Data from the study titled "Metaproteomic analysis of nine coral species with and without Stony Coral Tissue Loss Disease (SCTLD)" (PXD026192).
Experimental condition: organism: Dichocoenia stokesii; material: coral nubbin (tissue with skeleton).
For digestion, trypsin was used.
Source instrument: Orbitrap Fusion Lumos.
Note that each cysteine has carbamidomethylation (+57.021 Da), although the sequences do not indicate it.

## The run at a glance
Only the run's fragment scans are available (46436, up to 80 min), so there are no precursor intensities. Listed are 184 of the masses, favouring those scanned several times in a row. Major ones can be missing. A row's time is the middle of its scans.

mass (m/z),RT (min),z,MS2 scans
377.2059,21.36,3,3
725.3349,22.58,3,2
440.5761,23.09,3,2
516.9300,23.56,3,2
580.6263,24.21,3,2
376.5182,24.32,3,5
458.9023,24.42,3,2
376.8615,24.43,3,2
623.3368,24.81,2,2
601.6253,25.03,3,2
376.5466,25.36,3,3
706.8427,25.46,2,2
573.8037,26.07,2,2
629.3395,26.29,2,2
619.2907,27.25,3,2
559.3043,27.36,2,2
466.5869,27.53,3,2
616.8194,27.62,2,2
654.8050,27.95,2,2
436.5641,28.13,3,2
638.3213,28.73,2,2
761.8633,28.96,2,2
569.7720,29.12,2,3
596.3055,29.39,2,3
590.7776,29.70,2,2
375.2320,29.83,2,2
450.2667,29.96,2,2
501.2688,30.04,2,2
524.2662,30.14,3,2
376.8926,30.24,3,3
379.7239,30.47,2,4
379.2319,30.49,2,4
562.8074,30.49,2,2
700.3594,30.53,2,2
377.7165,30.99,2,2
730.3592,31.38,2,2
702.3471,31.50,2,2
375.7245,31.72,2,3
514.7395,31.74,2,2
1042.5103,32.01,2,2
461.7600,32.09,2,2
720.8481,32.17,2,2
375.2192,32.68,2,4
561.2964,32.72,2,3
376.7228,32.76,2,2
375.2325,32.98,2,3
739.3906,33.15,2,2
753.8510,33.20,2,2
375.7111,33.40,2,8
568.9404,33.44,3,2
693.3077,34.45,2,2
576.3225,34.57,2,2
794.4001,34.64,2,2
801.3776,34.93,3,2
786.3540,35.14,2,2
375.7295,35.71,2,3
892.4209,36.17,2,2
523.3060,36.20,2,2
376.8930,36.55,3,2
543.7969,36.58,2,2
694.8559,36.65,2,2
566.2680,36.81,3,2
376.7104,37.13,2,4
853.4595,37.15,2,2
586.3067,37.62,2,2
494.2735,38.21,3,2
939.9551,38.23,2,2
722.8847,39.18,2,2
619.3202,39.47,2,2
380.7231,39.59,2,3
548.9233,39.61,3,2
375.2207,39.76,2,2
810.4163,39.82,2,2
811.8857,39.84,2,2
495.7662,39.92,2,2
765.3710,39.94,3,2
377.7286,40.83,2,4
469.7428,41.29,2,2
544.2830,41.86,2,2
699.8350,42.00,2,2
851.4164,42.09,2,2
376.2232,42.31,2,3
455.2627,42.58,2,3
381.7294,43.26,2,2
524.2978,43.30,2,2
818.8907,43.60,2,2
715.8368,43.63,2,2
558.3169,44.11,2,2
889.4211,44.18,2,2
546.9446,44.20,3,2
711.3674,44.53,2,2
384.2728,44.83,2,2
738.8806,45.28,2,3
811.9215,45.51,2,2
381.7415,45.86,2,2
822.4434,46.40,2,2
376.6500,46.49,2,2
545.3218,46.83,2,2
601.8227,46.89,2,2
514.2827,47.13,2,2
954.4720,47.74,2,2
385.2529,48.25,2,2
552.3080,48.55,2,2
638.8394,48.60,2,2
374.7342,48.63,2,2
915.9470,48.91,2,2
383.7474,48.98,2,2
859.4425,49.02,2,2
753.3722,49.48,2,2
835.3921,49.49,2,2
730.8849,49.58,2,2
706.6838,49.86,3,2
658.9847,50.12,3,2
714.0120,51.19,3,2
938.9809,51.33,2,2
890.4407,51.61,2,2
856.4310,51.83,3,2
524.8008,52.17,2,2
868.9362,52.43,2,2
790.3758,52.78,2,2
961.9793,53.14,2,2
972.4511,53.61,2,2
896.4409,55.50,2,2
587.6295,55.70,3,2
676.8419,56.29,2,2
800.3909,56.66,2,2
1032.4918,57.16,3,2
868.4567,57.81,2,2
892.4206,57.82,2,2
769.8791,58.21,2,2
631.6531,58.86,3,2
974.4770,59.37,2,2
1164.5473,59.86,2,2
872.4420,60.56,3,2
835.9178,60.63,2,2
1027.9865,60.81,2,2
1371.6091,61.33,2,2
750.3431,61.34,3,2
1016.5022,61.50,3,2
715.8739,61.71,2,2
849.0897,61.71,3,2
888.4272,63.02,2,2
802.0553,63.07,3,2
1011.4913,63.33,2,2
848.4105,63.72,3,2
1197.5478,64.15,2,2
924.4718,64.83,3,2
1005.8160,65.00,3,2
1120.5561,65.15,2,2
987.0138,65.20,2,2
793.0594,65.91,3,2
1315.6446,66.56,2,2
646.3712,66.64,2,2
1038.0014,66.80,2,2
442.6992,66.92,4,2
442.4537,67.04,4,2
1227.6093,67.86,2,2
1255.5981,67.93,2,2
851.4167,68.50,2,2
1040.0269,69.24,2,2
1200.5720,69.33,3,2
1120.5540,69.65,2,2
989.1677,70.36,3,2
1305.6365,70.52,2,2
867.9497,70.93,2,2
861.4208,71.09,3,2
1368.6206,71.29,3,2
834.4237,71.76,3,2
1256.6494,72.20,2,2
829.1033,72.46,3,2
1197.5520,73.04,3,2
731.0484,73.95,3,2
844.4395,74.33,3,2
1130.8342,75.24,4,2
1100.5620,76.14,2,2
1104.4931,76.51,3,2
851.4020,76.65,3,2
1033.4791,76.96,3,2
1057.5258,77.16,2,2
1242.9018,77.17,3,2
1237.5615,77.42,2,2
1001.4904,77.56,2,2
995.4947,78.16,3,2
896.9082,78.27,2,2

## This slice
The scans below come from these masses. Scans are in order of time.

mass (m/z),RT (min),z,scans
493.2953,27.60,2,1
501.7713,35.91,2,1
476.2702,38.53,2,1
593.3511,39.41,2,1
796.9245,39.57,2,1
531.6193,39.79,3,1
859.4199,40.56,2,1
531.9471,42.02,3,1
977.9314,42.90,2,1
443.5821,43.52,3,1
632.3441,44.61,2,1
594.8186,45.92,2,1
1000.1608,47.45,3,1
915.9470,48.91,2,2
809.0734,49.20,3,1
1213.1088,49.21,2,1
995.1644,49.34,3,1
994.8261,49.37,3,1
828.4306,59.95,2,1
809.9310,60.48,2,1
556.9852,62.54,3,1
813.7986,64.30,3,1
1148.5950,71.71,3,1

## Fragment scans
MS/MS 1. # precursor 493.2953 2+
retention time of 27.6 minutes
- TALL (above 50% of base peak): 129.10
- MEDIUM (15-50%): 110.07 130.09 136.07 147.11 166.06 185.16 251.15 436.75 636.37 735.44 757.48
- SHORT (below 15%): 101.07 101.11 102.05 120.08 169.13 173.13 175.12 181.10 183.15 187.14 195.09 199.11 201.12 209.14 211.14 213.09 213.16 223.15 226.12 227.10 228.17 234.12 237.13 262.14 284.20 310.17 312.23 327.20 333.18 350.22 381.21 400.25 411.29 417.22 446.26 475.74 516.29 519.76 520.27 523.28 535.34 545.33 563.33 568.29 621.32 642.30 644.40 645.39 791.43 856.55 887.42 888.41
Assignment: IHVLAAAYK
How sure: 0.99
Runners-up: none
Identified fragments:
147.11 → y1
310.17 → y2
381.21 → y3
523.28 → y5
636.37 → y6
735.44 → y7
436.75 → y8 2+
251.15 → b2
350.22 → b3
129.10 → y1-H2O
130.09 → y1-NH3
223.15 → a2
284.20 → internal VLA
327.20 → internal LAAA
101.11 → immonium K
110.07 → immonium H
136.07 → immonium Y

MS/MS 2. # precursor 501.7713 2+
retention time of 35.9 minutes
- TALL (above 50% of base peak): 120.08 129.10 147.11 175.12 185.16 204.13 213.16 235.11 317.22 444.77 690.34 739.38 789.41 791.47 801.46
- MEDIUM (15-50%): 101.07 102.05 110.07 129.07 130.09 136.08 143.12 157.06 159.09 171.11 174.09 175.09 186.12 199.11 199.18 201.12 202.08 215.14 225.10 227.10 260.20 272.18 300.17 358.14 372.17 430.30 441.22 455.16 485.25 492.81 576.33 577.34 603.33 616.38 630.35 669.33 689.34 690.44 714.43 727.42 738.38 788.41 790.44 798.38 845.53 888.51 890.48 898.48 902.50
Assignment: NSGQWLIGK
How sure: 0.99
Runners-up: none
Identified fragments:
147.11 → y1
204.13 → y2
317.22 → y3
430.30 → y4
616.38 → y5
801.46 → y7
888.51 → y8
202.08 → b2
129.10 → y1-H2O
130.09 → y1-NH3
186.12 → y2-H2O
727.42 → y6-NH3
174.09 → a2
372.17 → internal GQW
485.25 → internal GQWL
101.07 → immonium Q
159.09 → immonium W

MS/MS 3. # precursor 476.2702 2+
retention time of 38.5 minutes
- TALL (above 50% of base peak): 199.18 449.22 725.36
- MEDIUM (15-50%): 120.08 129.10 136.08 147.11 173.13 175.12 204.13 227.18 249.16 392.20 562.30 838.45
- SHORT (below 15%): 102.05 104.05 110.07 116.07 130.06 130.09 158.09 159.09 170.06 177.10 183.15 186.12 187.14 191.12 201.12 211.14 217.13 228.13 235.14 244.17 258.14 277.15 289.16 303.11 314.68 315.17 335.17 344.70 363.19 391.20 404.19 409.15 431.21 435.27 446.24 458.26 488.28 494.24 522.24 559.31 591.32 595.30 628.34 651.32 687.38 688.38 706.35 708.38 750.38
Assignment: IIYIGGMGK
How sure: 0.99
Runners-up: none
Identified fragments:
147.11 → y1
204.13 → y2
335.17 → y3
392.20 → y4
449.22 → y5
562.30 → y6
725.36 → y7
363.19 → y7 2+
838.45 → y8
227.18 → b2
129.10 → y1-H2O
130.09 → y1-NH3
186.12 → y2-H2O
199.18 → a2
228.13 → internal IGG
249.16 → internal IY-CO
277.15 → internal IY
303.11 → internal GGMG
391.20 → internal YIGG
104.05 → immonium M
136.08 → immonium Y

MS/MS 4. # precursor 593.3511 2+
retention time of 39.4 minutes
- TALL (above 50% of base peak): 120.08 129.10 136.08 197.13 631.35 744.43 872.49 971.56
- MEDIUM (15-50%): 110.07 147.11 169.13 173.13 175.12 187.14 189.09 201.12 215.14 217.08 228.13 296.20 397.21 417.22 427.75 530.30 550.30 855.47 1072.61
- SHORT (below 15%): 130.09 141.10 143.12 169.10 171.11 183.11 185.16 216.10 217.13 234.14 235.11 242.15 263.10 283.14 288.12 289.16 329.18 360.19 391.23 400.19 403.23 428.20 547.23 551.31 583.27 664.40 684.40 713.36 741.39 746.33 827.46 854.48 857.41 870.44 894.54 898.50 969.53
Assignment: ITVQLTIQNR
How sure: 0.99
Runners-up: none
Identified fragments:
175.12 → y1
289.16 → y2
417.22 → y3
530.30 → y4
631.35 → y5
744.43 → y6
872.49 → y7
971.56 → y8
1072.61 → y9
215.14 → b2
400.19 → y3-NH3
854.48 → y7-H2O
855.47 → y7-NH3
427.75 → y7-H2O 2+
197.13 → b2-H2O
296.20 → b3-H2O
187.14 → a2
173.13 → internal TV-CO
183.11 → internal TV-H2O
201.12 → internal TV
228.13 → internal VQ
242.15 → internal QL
329.18 → internal TVQ
Probably co-isolated: FDTKPSEDGSYFIDR, charge 3, m/z 592.94; its peaks: b2 263.10, y3 403.23, y4 550.30, y5 713.36, y7 857.41

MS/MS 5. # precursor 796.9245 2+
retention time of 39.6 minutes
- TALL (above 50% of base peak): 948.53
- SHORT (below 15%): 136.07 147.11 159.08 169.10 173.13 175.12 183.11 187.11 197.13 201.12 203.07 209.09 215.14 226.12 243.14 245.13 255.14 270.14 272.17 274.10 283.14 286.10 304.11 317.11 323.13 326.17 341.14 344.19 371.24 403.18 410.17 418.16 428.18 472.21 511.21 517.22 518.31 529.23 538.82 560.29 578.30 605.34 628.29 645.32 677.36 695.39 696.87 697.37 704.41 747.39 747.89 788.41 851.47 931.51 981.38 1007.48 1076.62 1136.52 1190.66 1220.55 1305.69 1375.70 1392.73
Assignment: VTSDNKPFVSFVPR
How sure: 0.99
Runners-up: none
Identified fragments:
175.12 → y1
272.17 → y2
371.24 → y3
518.31 → y4
605.34 → y5
704.41 → y6
851.47 → y7
948.53 → y8
1076.62 → y9
538.82 → y9 2+
1190.66 → y10
1305.69 → y11
1392.73 → y12
696.87 → y12 2+
747.39 → y13 2+
201.12 → b2
403.18 → b4
517.22 → b5
645.32 → b6
255.14 → y2-NH3
1375.70 → y12-NH3
183.11 → b2-H2O
270.14 → b3-H2O
628.29 → b6-NH3
173.13 → a2
788.41 → parent-NH3 2+
169.10 → internal VS-H2O
187.11 → internal VS
197.13 → internal VP
203.07 → internal SD
243.14 → internal NK
245.13 → internal PF
286.10 → internal TSD-H2O
304.11 → internal TSD
317.11 → internal SDN
344.19 → internal PFV
418.16 → internal TSDN
578.30 → internal PFVSF
677.36 → internal PFVSFV
697.37 → y12 2+ 13C
747.89 → y13 2+ 13C

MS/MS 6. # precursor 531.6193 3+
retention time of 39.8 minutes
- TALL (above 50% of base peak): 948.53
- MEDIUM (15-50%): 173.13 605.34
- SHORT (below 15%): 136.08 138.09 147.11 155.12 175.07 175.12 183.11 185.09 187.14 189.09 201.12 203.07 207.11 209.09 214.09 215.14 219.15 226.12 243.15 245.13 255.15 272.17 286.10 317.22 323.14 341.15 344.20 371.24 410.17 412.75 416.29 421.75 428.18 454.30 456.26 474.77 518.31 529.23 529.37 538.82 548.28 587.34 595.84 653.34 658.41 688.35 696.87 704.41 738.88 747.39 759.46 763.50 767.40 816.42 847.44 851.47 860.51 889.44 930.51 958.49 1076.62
The same neutral mass as scan 5, at another charge and at about the same time. The peaks in common include that scan's y5, y6, y7, y8, y9, y9 2+, y12 2+ and y13 2+.
Assignment: VTSDNKPFVSFVPR
How sure: 0.99
Runners-up: none
Identified fragments:
175.12 → y1
272.17 → y2
371.24 → y3
518.31 → y4
605.34 → y5
704.41 → y6
851.47 → y7
948.53 → y8
474.77 → y8 2+
1076.62 → y9
538.82 → y9 2+
595.84 → y10 2+
696.87 → y12 2+
747.39 → y13 2+
201.12 → b2
889.44 → b8
255.15 → y2-NH3
344.20 → y6-NH3 2+
930.51 → y8-H2O
688.35 → y12-NH3 2+
738.88 → y13-NH3 2+
183.11 → b2-H2O
173.13 → a2
175.07 → internal SD-CO
189.09 → internal TS
203.07 → internal SD
243.15 → internal NK
245.13 → internal PF

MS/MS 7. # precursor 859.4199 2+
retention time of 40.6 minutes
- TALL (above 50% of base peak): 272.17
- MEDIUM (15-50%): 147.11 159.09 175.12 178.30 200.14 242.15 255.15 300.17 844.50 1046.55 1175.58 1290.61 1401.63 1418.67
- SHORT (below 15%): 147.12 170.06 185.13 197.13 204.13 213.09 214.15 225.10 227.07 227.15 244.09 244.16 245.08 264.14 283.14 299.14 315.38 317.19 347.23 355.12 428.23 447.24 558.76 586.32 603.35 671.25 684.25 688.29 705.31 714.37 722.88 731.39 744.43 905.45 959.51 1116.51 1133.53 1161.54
Assignment: WIQDESDLQQQSLK
How sure: 0.99
Runners-up: none
Identified fragments:
147.11 → y1
347.23 → y3
603.35 → y5
731.39 → y6
844.50 → y7
959.51 → y8
1046.55 → y9
1175.58 → y10
1290.61 → y11
1418.67 → y12
300.17 → b2
428.23 → b3
586.32 → y5-NH3
714.37 → y6-NH3
1401.63 → y12-NH3
272.17 → a2
214.15 → internal IQ-CO
227.07 → internal DE-H2O
242.15 → internal IQ
244.09 → internal QD
245.08 → internal DE
159.09 → immonium W

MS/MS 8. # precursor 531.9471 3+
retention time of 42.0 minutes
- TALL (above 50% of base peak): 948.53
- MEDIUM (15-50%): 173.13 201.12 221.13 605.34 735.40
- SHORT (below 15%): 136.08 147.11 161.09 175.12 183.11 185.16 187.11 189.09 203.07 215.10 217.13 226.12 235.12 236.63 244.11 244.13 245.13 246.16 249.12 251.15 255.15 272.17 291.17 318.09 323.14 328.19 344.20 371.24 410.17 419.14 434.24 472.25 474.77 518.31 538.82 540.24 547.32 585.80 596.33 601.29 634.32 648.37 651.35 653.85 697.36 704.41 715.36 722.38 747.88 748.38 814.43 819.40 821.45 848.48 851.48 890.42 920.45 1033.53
Compared with scan 6, the neutral mass is about 0.98 Da heavier. Shared peaks include scan 6's y3, y4, y5, y6, y7, y8, y8 2+ and y9 2+. Moved by the same mass, divided by the ion's charge: scan 6's b8 to 890.42, y10 2+ to 596.33, y12 2+ to 697.36, y13 2+ to 747.88.
Assignment: VTSDN(deam)KPFVSFVPR
How sure: 0.99
Runners-up: none
Identified fragments:
175.12 → y1
272.17 → y2
371.24 → y3
518.31 → y4
605.34 → y5
704.41 → y6
851.48 → y7
948.53 → y8
474.77 → y8 2+
538.82 → y9 2+
596.33 → y10 2+
653.85 → y11 2+
697.36 → y12 2+
747.88 → y13 2+
201.12 → b2
890.42 → b8
255.15 → y2-NH3
344.20 → y6-NH3 2+
183.11 → b2-H2O
173.13 → a2
161.09 → internal TS-CO
187.11 → internal VS
189.09 → internal TS
203.07 → internal SD
217.13 → internal PF-CO
244.13 → internal N(deam)K
245.13 → internal PF
318.09 → internal SDN(deam)
419.14 → internal TSDN(deam)
748.38 → y13 2+ 13C

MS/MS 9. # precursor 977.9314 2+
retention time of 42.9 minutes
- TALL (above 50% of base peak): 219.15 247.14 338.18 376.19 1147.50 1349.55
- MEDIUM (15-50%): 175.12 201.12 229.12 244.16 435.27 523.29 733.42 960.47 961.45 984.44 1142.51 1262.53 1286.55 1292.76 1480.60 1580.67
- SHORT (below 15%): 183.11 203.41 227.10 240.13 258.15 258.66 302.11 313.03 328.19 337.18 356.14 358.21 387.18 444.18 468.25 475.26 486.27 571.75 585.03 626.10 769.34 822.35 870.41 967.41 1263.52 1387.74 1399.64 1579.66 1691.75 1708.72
Assignment: FVEVMSDYNTTQSDYR
How sure: 0.99
Runners-up: none
Identified fragments:
175.12 → y1
338.18 → y2
769.34 → y6
870.41 → y7
984.44 → y8
1147.50 → y9
1262.53 → y10
1349.55 → y11
1480.60 → y12
1579.66 → y13
1708.72 → y14
247.14 → b2
376.19 → b3
475.26 → b4
967.41 → y8-NH3
219.15 → a2
201.12 → internal VE-CO
229.12 → internal VE
328.19 → internal VEV
1580.67 → y13 13C

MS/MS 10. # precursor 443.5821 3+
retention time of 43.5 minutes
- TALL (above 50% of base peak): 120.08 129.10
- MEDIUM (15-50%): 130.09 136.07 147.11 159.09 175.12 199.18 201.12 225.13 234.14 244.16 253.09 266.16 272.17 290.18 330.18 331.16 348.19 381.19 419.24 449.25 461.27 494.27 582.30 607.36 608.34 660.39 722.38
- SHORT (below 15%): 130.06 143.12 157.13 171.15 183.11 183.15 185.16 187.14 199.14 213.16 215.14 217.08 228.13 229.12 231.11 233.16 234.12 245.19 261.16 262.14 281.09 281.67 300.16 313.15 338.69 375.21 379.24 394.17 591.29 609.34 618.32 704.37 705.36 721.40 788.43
Assignment: KHQEVVILSM(ox)K selected as M+1
How sure: 0.65
Runners-up: KHQ(deam)EVVILSM(ox)K (confidence 0.20)
Identified fragments (first sequence):
147.11 → y1
381.19 → y3
494.27 → y4
607.36 → y5
266.16 → b2
262.14 → b4 2+
721.40 → b6
130.09 → y1-NH3
704.37 → b6-NH3

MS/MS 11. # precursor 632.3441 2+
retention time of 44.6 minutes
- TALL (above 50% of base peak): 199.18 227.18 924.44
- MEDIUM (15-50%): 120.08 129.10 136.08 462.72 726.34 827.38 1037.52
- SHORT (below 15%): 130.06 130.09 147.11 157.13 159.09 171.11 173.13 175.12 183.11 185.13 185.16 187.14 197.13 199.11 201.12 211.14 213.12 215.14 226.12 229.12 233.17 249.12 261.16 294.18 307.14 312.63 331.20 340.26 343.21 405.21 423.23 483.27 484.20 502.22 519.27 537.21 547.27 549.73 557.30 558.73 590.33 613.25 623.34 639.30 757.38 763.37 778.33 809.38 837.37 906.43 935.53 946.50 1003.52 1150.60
Assignment: LLLPTSSEEFK
How sure: 0.99
Runners-up: none
Identified fragments:
147.11 → y1
294.18 → y2
423.23 → y3
639.30 → y5
726.34 → y6
827.38 → y7
924.44 → y8
462.72 → y8 2+
1037.52 → y9
519.27 → y9 2+
1150.60 → y10
227.18 → b2
340.26 → b3
129.10 → y1-H2O
130.09 → y1-NH3
405.21 → y3-H2O
809.38 → y7-H2O
906.43 → y8-H2O
199.18 → a2
623.34 → parent-H2O 2+
171.11 → internal PT-CO
199.11 → internal PT
211.14 → internal LP
502.22 → internal PTSSE
120.08 → immonium F

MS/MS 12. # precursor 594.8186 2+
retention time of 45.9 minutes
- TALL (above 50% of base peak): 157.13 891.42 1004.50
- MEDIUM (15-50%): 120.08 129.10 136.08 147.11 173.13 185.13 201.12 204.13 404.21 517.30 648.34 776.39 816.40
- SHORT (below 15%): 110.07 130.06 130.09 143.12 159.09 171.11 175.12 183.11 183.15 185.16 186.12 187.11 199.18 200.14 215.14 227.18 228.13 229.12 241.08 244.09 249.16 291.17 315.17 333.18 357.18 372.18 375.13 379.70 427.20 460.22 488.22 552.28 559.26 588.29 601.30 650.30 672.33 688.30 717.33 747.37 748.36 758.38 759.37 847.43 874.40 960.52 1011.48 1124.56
Assignment: AILDQMIAEGK
How sure: 0.99
Runners-up: none
Identified fragments:
147.11 → y1
204.13 → y2
333.18 → y3
404.21 → y4
517.30 → y5
648.34 → y6
776.39 → y7
891.42 → y8
1004.50 → y9
185.13 → b2
672.33 → b6
129.10 → y1-H2O
130.09 → y1-NH3
186.12 → y2-H2O
187.11 → y2-NH3
315.17 → y3-H2O
758.38 → y7-H2O
759.37 → y7-NH3
379.70 → y7-H2O 2+
874.40 → y8-NH3
157.13 → a2
199.18 → internal IL-CO
201.12 → internal LD-CO
227.18 → internal IL
229.12 → internal LD
244.09 → internal DQ
357.18 → internal LDQ
375.13 → internal DQM
488.22 → internal LDQM

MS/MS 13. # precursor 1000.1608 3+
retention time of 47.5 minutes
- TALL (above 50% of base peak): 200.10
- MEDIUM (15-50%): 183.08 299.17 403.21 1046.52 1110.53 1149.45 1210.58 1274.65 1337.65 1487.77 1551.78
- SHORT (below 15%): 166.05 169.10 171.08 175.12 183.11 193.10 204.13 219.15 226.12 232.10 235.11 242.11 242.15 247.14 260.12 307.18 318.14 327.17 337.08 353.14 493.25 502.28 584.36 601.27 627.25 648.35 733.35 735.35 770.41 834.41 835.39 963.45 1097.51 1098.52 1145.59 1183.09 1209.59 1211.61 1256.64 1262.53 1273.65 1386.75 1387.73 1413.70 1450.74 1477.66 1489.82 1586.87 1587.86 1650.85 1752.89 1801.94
Assignment: AQVFSTAADNQNTVTIQVFEGERPM(ox)TK
How sure: 0.90
Runners-up: none
Identified fragments:
648.35 → y5
834.41 → y7
963.45 → y8
1110.53 → y9
1209.59 → y10
1337.65 → y11
1450.74 → y12
1551.78 → y13
1650.85 → y14
1183.09 → y21 2+
200.10 → b2
299.17 → b3
770.41 → y7-CH4SO
1046.52 → y9-CH4SO
1145.59 → y10-CH4SO
1273.65 → y11-CH4SO
1801.94 → y16-CH4SO
183.08 → b2-NH3
242.11 → internal STA-H2O
260.12 → internal STA
1274.65 → y11-CH4SO 13C

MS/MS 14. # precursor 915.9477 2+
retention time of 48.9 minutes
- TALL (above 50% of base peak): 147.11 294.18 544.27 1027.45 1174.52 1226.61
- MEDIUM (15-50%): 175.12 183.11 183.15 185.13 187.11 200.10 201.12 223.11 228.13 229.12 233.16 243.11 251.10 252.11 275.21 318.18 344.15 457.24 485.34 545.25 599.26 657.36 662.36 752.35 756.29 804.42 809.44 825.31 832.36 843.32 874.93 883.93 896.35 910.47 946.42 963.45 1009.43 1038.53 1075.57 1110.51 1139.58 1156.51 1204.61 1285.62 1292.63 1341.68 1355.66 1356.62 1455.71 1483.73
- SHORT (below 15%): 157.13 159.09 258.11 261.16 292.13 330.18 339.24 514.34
Assignment: IAYQESTQTFGVISMR
How sure: 0.90
Runners-up: none
Identified fragments:
175.12 → y1
662.36 → y6
809.44 → y7
910.47 → y8
1038.53 → y9
1139.58 → y10
1226.61 → y11
1355.66 → y12
1483.73 → y13
185.13 → b2
330.18 → b3-H2O
157.13 → a2

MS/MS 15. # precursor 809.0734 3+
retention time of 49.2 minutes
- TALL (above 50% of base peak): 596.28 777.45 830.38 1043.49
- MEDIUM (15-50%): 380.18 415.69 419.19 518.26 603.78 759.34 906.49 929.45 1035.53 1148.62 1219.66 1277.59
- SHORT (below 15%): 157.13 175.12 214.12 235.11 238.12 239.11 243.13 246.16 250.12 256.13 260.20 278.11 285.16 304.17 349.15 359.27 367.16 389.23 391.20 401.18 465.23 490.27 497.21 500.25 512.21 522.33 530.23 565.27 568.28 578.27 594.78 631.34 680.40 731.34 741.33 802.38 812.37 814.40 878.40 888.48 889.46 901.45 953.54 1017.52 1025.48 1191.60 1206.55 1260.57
Assignment: HTGSNVYAVNYALEDPGTYILK
How sure: 0.99
Runners-up: none
Identified fragments:
260.20 → y2
906.49 → y8
1035.53 → y9
1148.62 → y10
1219.66 → y11
239.11 → b2
497.21 → b5
596.28 → b6
759.34 → b7
380.18 → b7 2+
830.38 → b8
415.69 → b8 2+
929.45 → b9
465.23 → b9 2+
1043.49 → b10
1206.55 → b11
603.78 → b11 2+
1277.59 → b12
888.48 → y8-H2O
889.46 → y8-NH3
1017.52 → y9-H2O
578.27 → b6-H2O
741.33 → b7-H2O
812.37 → b8-H2O
1025.48 → b10-H2O
594.78 → b11-H2O 2+
1260.57 → b12-NH3
568.28 → a6
731.34 → a7
802.38 → a8
901.45 → a9
214.12 → internal NV
235.11 → internal YA
238.12 → internal PGT-H2O
243.13 → internal LE
250.12 → internal NY-CO
256.13 → internal PGT
278.11 → internal NY
285.16 → internal AVN
349.15 → internal NYA
419.19 → internal PGTY

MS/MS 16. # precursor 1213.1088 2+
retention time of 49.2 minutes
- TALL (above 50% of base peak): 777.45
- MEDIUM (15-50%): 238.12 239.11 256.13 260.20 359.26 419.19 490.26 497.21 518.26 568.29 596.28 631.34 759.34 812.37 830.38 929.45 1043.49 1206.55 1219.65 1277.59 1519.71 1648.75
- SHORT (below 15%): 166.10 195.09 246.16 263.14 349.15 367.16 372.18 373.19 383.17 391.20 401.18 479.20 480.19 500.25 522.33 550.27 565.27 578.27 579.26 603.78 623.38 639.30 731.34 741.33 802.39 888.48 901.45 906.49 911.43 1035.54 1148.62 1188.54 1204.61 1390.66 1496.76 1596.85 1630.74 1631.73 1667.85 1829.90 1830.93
Same neutral mass as scan 15, at another charge and at about the same time. The peaks in common include scan 15's b11, b11 2+, b12, y2, y8, y9, y10 and y11.
Assignment: HTGSNVYAVNYALEDPGTYILK
How sure: 0.98
Runners-up: none
Identified fragments:
260.20 → y2
906.49 → y8
1035.54 → y9
1148.62 → y10
1219.65 → y11
1496.76 → y13
239.11 → b2
383.17 → b4
497.21 → b5
596.28 → b6
759.34 → b7
830.38 → b8
929.45 → b9
1043.49 → b10
1206.55 → b11
603.78 → b11 2+
1277.59 → b12
639.30 → b12 2+
1390.66 → b13
1519.71 → b14
888.48 → y8-H2O
479.20 → b5-H2O
578.27 → b6-H2O
741.33 → b7-H2O
812.37 → b8-H2O
911.43 → b9-H2O
1188.54 → b11-H2O
568.29 → a6
731.34 → a7
901.45 → a9
238.12 → internal PGT-H2O
256.13 → internal PGT
263.14 → internal VY
349.15 → internal NYA
419.19 → internal PGTY

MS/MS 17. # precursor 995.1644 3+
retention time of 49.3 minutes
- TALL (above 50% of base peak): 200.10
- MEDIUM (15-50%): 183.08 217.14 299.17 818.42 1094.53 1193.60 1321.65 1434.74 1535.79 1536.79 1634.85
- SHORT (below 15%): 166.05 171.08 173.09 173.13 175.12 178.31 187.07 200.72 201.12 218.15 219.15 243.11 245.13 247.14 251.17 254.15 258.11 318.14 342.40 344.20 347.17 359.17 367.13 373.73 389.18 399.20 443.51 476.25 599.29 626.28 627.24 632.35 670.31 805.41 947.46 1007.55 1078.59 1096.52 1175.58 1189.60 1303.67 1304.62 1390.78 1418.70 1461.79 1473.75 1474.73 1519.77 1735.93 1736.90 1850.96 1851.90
Assignment: AQVFSTAADNQNTVTIQVFEGERPMTK selected as M+1
How sure: 0.80
Runners-up: AQVFSTAADN(deam)QNTVTIQVFEGERPMTK (confidence 0.10); AQVFSTAADNQN(deam)TVTIQVFEGERPMTK (confidence 0.05)
Identified fragments (first sequence):
476.25 → y4
632.35 → y5
818.42 → y7
947.46 → y8
1094.53 → y9
1193.60 → y10
1321.65 → y11
1434.74 → y12
1535.79 → y13
1634.85 → y14
200.10 → b2
299.17 → b3
1175.58 → y10-H2O
183.08 → b2-NH3
173.09 → internal TA
173.13 → internal TV-CO
187.07 → internal AD
201.12 → internal TV
219.15 → internal VF-CO
243.11 → internal NQ
247.14 → internal VF
258.11 → internal AAD
1536.79 → y13 13C

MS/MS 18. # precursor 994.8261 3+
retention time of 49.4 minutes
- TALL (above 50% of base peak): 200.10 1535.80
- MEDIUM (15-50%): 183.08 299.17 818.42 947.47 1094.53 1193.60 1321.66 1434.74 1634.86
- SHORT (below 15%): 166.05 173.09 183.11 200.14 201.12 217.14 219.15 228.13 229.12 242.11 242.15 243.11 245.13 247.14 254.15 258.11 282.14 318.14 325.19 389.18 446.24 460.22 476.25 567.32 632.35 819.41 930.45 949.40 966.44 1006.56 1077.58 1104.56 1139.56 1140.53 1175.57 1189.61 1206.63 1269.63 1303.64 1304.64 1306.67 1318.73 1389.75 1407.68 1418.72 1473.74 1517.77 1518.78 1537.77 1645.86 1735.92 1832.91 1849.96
Relative to scan 13, this peptide measures about 16.00 Da lighter. Shared peaks include scan 13's b2 and b3. Shifted by that mass: that scan's y5 to 632.35, y7 to 818.42, y8 to 947.47, y9 to 1094.53, y10 to 1193.60.
Assignment: AQVFSTAADNQNTVTIQVFEGERPMTK
How sure: 0.99
Runners-up: none
Identified fragments:
476.25 → y4
632.35 → y5
818.42 → y7
947.47 → y8
1094.53 → y9
1193.60 → y10
1321.66 → y11
1434.74 → y12
1535.80 → y13
1634.86 → y14
1735.92 → y15
1849.96 → y16
1139.56 → y20 2+
200.10 → b2
299.17 → b3
446.24 → b4
930.45 → y8-NH3
1303.64 → y11-H2O
1304.64 → y11-NH3
1517.77 → y13-H2O
1518.78 → y13-NH3
1832.91 → y16-NH3
183.08 → b2-NH3
282.14 → b3-NH3
173.09 → internal TA
183.11 → internal TV-H2O
201.12 → internal TV
219.15 → internal VF-CO
228.13 → internal QV
242.15 → internal IQ
243.11 → internal NQ
247.14 → internal VF
258.11 → internal AAD

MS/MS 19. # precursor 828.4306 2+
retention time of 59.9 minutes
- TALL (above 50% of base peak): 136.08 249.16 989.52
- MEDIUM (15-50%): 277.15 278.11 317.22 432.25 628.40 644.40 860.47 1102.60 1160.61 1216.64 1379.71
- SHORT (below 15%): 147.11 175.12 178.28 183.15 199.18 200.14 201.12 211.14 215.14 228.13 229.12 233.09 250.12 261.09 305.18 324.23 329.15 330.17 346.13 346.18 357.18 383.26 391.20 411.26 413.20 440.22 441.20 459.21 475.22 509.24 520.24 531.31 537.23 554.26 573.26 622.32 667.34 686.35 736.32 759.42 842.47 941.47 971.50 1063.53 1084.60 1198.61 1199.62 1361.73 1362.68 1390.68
Assignment: YIYNLETDLVDGLK
How sure: 0.99
Runners-up: none
Identified fragments:
147.11 → y1
317.22 → y3
432.25 → y4
531.31 → y5
644.40 → y6
759.42 → y7
860.47 → y8
989.52 → y9
1102.60 → y10
1216.64 → y11
1379.71 → y12
277.15 → b2
440.22 → b3
554.26 → b4
667.34 → b5
971.50 → y9-H2O
1084.60 → y10-H2O
1199.62 → y11-NH3
1362.68 → y12-NH3
537.23 → b4-NH3
249.16 → a2
200.14 → internal NL-CO
201.12 → internal DL-CO
228.13 → internal NL
229.12 → internal DL
250.12 → internal YN-CO
278.11 → internal YN
330.17 → internal TDL
346.13 → internal ETD
357.18 → internal NLE
391.20 → internal IYN
459.21 → internal LETD
520.24 → internal YNLE
136.08 → immonium Y

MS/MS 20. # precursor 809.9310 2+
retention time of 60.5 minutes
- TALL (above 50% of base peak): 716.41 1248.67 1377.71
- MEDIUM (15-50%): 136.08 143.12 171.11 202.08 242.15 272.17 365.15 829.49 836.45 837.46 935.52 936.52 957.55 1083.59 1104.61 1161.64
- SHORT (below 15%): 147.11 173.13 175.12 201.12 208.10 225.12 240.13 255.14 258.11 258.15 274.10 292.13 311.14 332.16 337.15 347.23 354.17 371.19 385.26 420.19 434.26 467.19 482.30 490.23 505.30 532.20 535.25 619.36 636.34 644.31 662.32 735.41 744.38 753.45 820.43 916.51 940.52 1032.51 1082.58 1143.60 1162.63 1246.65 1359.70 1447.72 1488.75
Assignment: not identified

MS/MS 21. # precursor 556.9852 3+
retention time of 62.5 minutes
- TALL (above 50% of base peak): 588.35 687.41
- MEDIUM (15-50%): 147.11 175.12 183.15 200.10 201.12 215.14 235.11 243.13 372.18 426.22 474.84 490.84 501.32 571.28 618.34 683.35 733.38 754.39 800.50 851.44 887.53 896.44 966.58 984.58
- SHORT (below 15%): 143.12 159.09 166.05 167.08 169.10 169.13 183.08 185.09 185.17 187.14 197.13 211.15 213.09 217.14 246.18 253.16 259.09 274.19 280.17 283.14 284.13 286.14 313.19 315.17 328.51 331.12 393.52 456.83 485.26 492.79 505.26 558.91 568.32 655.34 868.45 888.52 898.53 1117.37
Assignment: AQIDELPTIVSNLVR selected as M+1
How sure: 0.99
Runners-up: none
Identified fragments:
175.12 → y1
274.19 → y2
501.32 → y4
588.35 → y5
687.41 → y6
800.50 → y7
200.10 → b2
313.19 → b3
183.08 → b2-NH3
315.17 → internal SNL

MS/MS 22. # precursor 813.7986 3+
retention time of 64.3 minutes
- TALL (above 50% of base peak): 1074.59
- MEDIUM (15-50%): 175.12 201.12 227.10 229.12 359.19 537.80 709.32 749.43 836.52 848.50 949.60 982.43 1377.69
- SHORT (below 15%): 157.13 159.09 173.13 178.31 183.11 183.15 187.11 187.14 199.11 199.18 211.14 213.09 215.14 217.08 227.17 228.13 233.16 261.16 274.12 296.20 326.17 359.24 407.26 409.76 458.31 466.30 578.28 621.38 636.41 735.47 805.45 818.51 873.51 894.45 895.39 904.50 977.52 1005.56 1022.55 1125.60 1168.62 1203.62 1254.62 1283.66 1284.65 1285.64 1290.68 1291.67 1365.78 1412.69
Assignment: KLSPPLVTLLSSEPEVQYVALR
How sure: 0.99
Runners-up: none
Identified fragments:
175.12 → y1
359.24 → y3
458.31 → y4
621.38 → y5
749.43 → y6
848.50 → y7
1074.59 → y9
537.80 → y9 2+
1203.62 → y10
1290.68 → y11
1377.69 → y12
636.41 → b6
735.47 → b7
836.52 → b8
949.60 → b9
1365.78 → b13
818.51 → b8-H2O
409.76 → b8-H2O 2+
466.30 → b9-H2O 2+
173.13 → internal LS-CO
183.11 → internal LS-H2O
183.15 → internal PL-CO
187.14 → internal TL-CO
199.11 → internal EP-CO
199.18 → internal LL-CO
201.12 → internal LS
211.14 → internal PL
215.14 → internal TL
217.08 → internal SE
227.10 → internal EP
227.17 → internal LL
228.13 → internal VQ
229.12 → internal EV
326.17 → internal PEV
407.26 → internal PPLV
1291.67 → y11 13C

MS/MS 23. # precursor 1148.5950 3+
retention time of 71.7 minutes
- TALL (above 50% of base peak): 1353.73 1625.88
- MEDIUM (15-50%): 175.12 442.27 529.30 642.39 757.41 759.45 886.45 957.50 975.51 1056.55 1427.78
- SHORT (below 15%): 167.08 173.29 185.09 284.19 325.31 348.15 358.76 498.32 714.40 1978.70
Assignment: unassigned

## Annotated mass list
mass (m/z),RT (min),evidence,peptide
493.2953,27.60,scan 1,IHVLAAAYK
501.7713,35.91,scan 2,NSGQWLIGK
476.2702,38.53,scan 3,IIYIGGMGK
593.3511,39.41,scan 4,ITVQLTIQNR
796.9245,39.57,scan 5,VTSDNKPFVSFVPR
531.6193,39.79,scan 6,VTSDNKPFVSFVPR
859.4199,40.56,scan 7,WIQDESDLQQQSLK
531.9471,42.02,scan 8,VTSDN(deam)KPFVSFVPR
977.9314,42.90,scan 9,FVEVMSDYNTTQSDYR
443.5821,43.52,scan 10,KHQEVVILSM(ox)K selected as M+1 (uncertain)
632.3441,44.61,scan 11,LLLPTSSEEFK
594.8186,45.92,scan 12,AILDQMIAEGK
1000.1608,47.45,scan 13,AQVFSTAADNQNTVTIQVFEGERPM(ox)TK
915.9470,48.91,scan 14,IAYQESTQTFGVISMR
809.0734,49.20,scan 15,HTGSNVYAVNYALEDPGTYILK
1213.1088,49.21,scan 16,HTGSNVYAVNYALEDPGTYILK
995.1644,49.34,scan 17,AQVFSTAADNQNTVTIQVFEGERPMTK selected as M+1 (uncertain)
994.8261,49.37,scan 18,AQVFSTAADNQNTVTIQVFEGERPMTK
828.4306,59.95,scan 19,YIYNLETDLVDGLK
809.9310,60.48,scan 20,unknown
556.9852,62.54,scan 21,AQIDELPTIVSNLVR selected as M+1
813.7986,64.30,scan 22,KLSPPLVTLLSSEPEVQYVALR
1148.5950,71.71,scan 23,unknown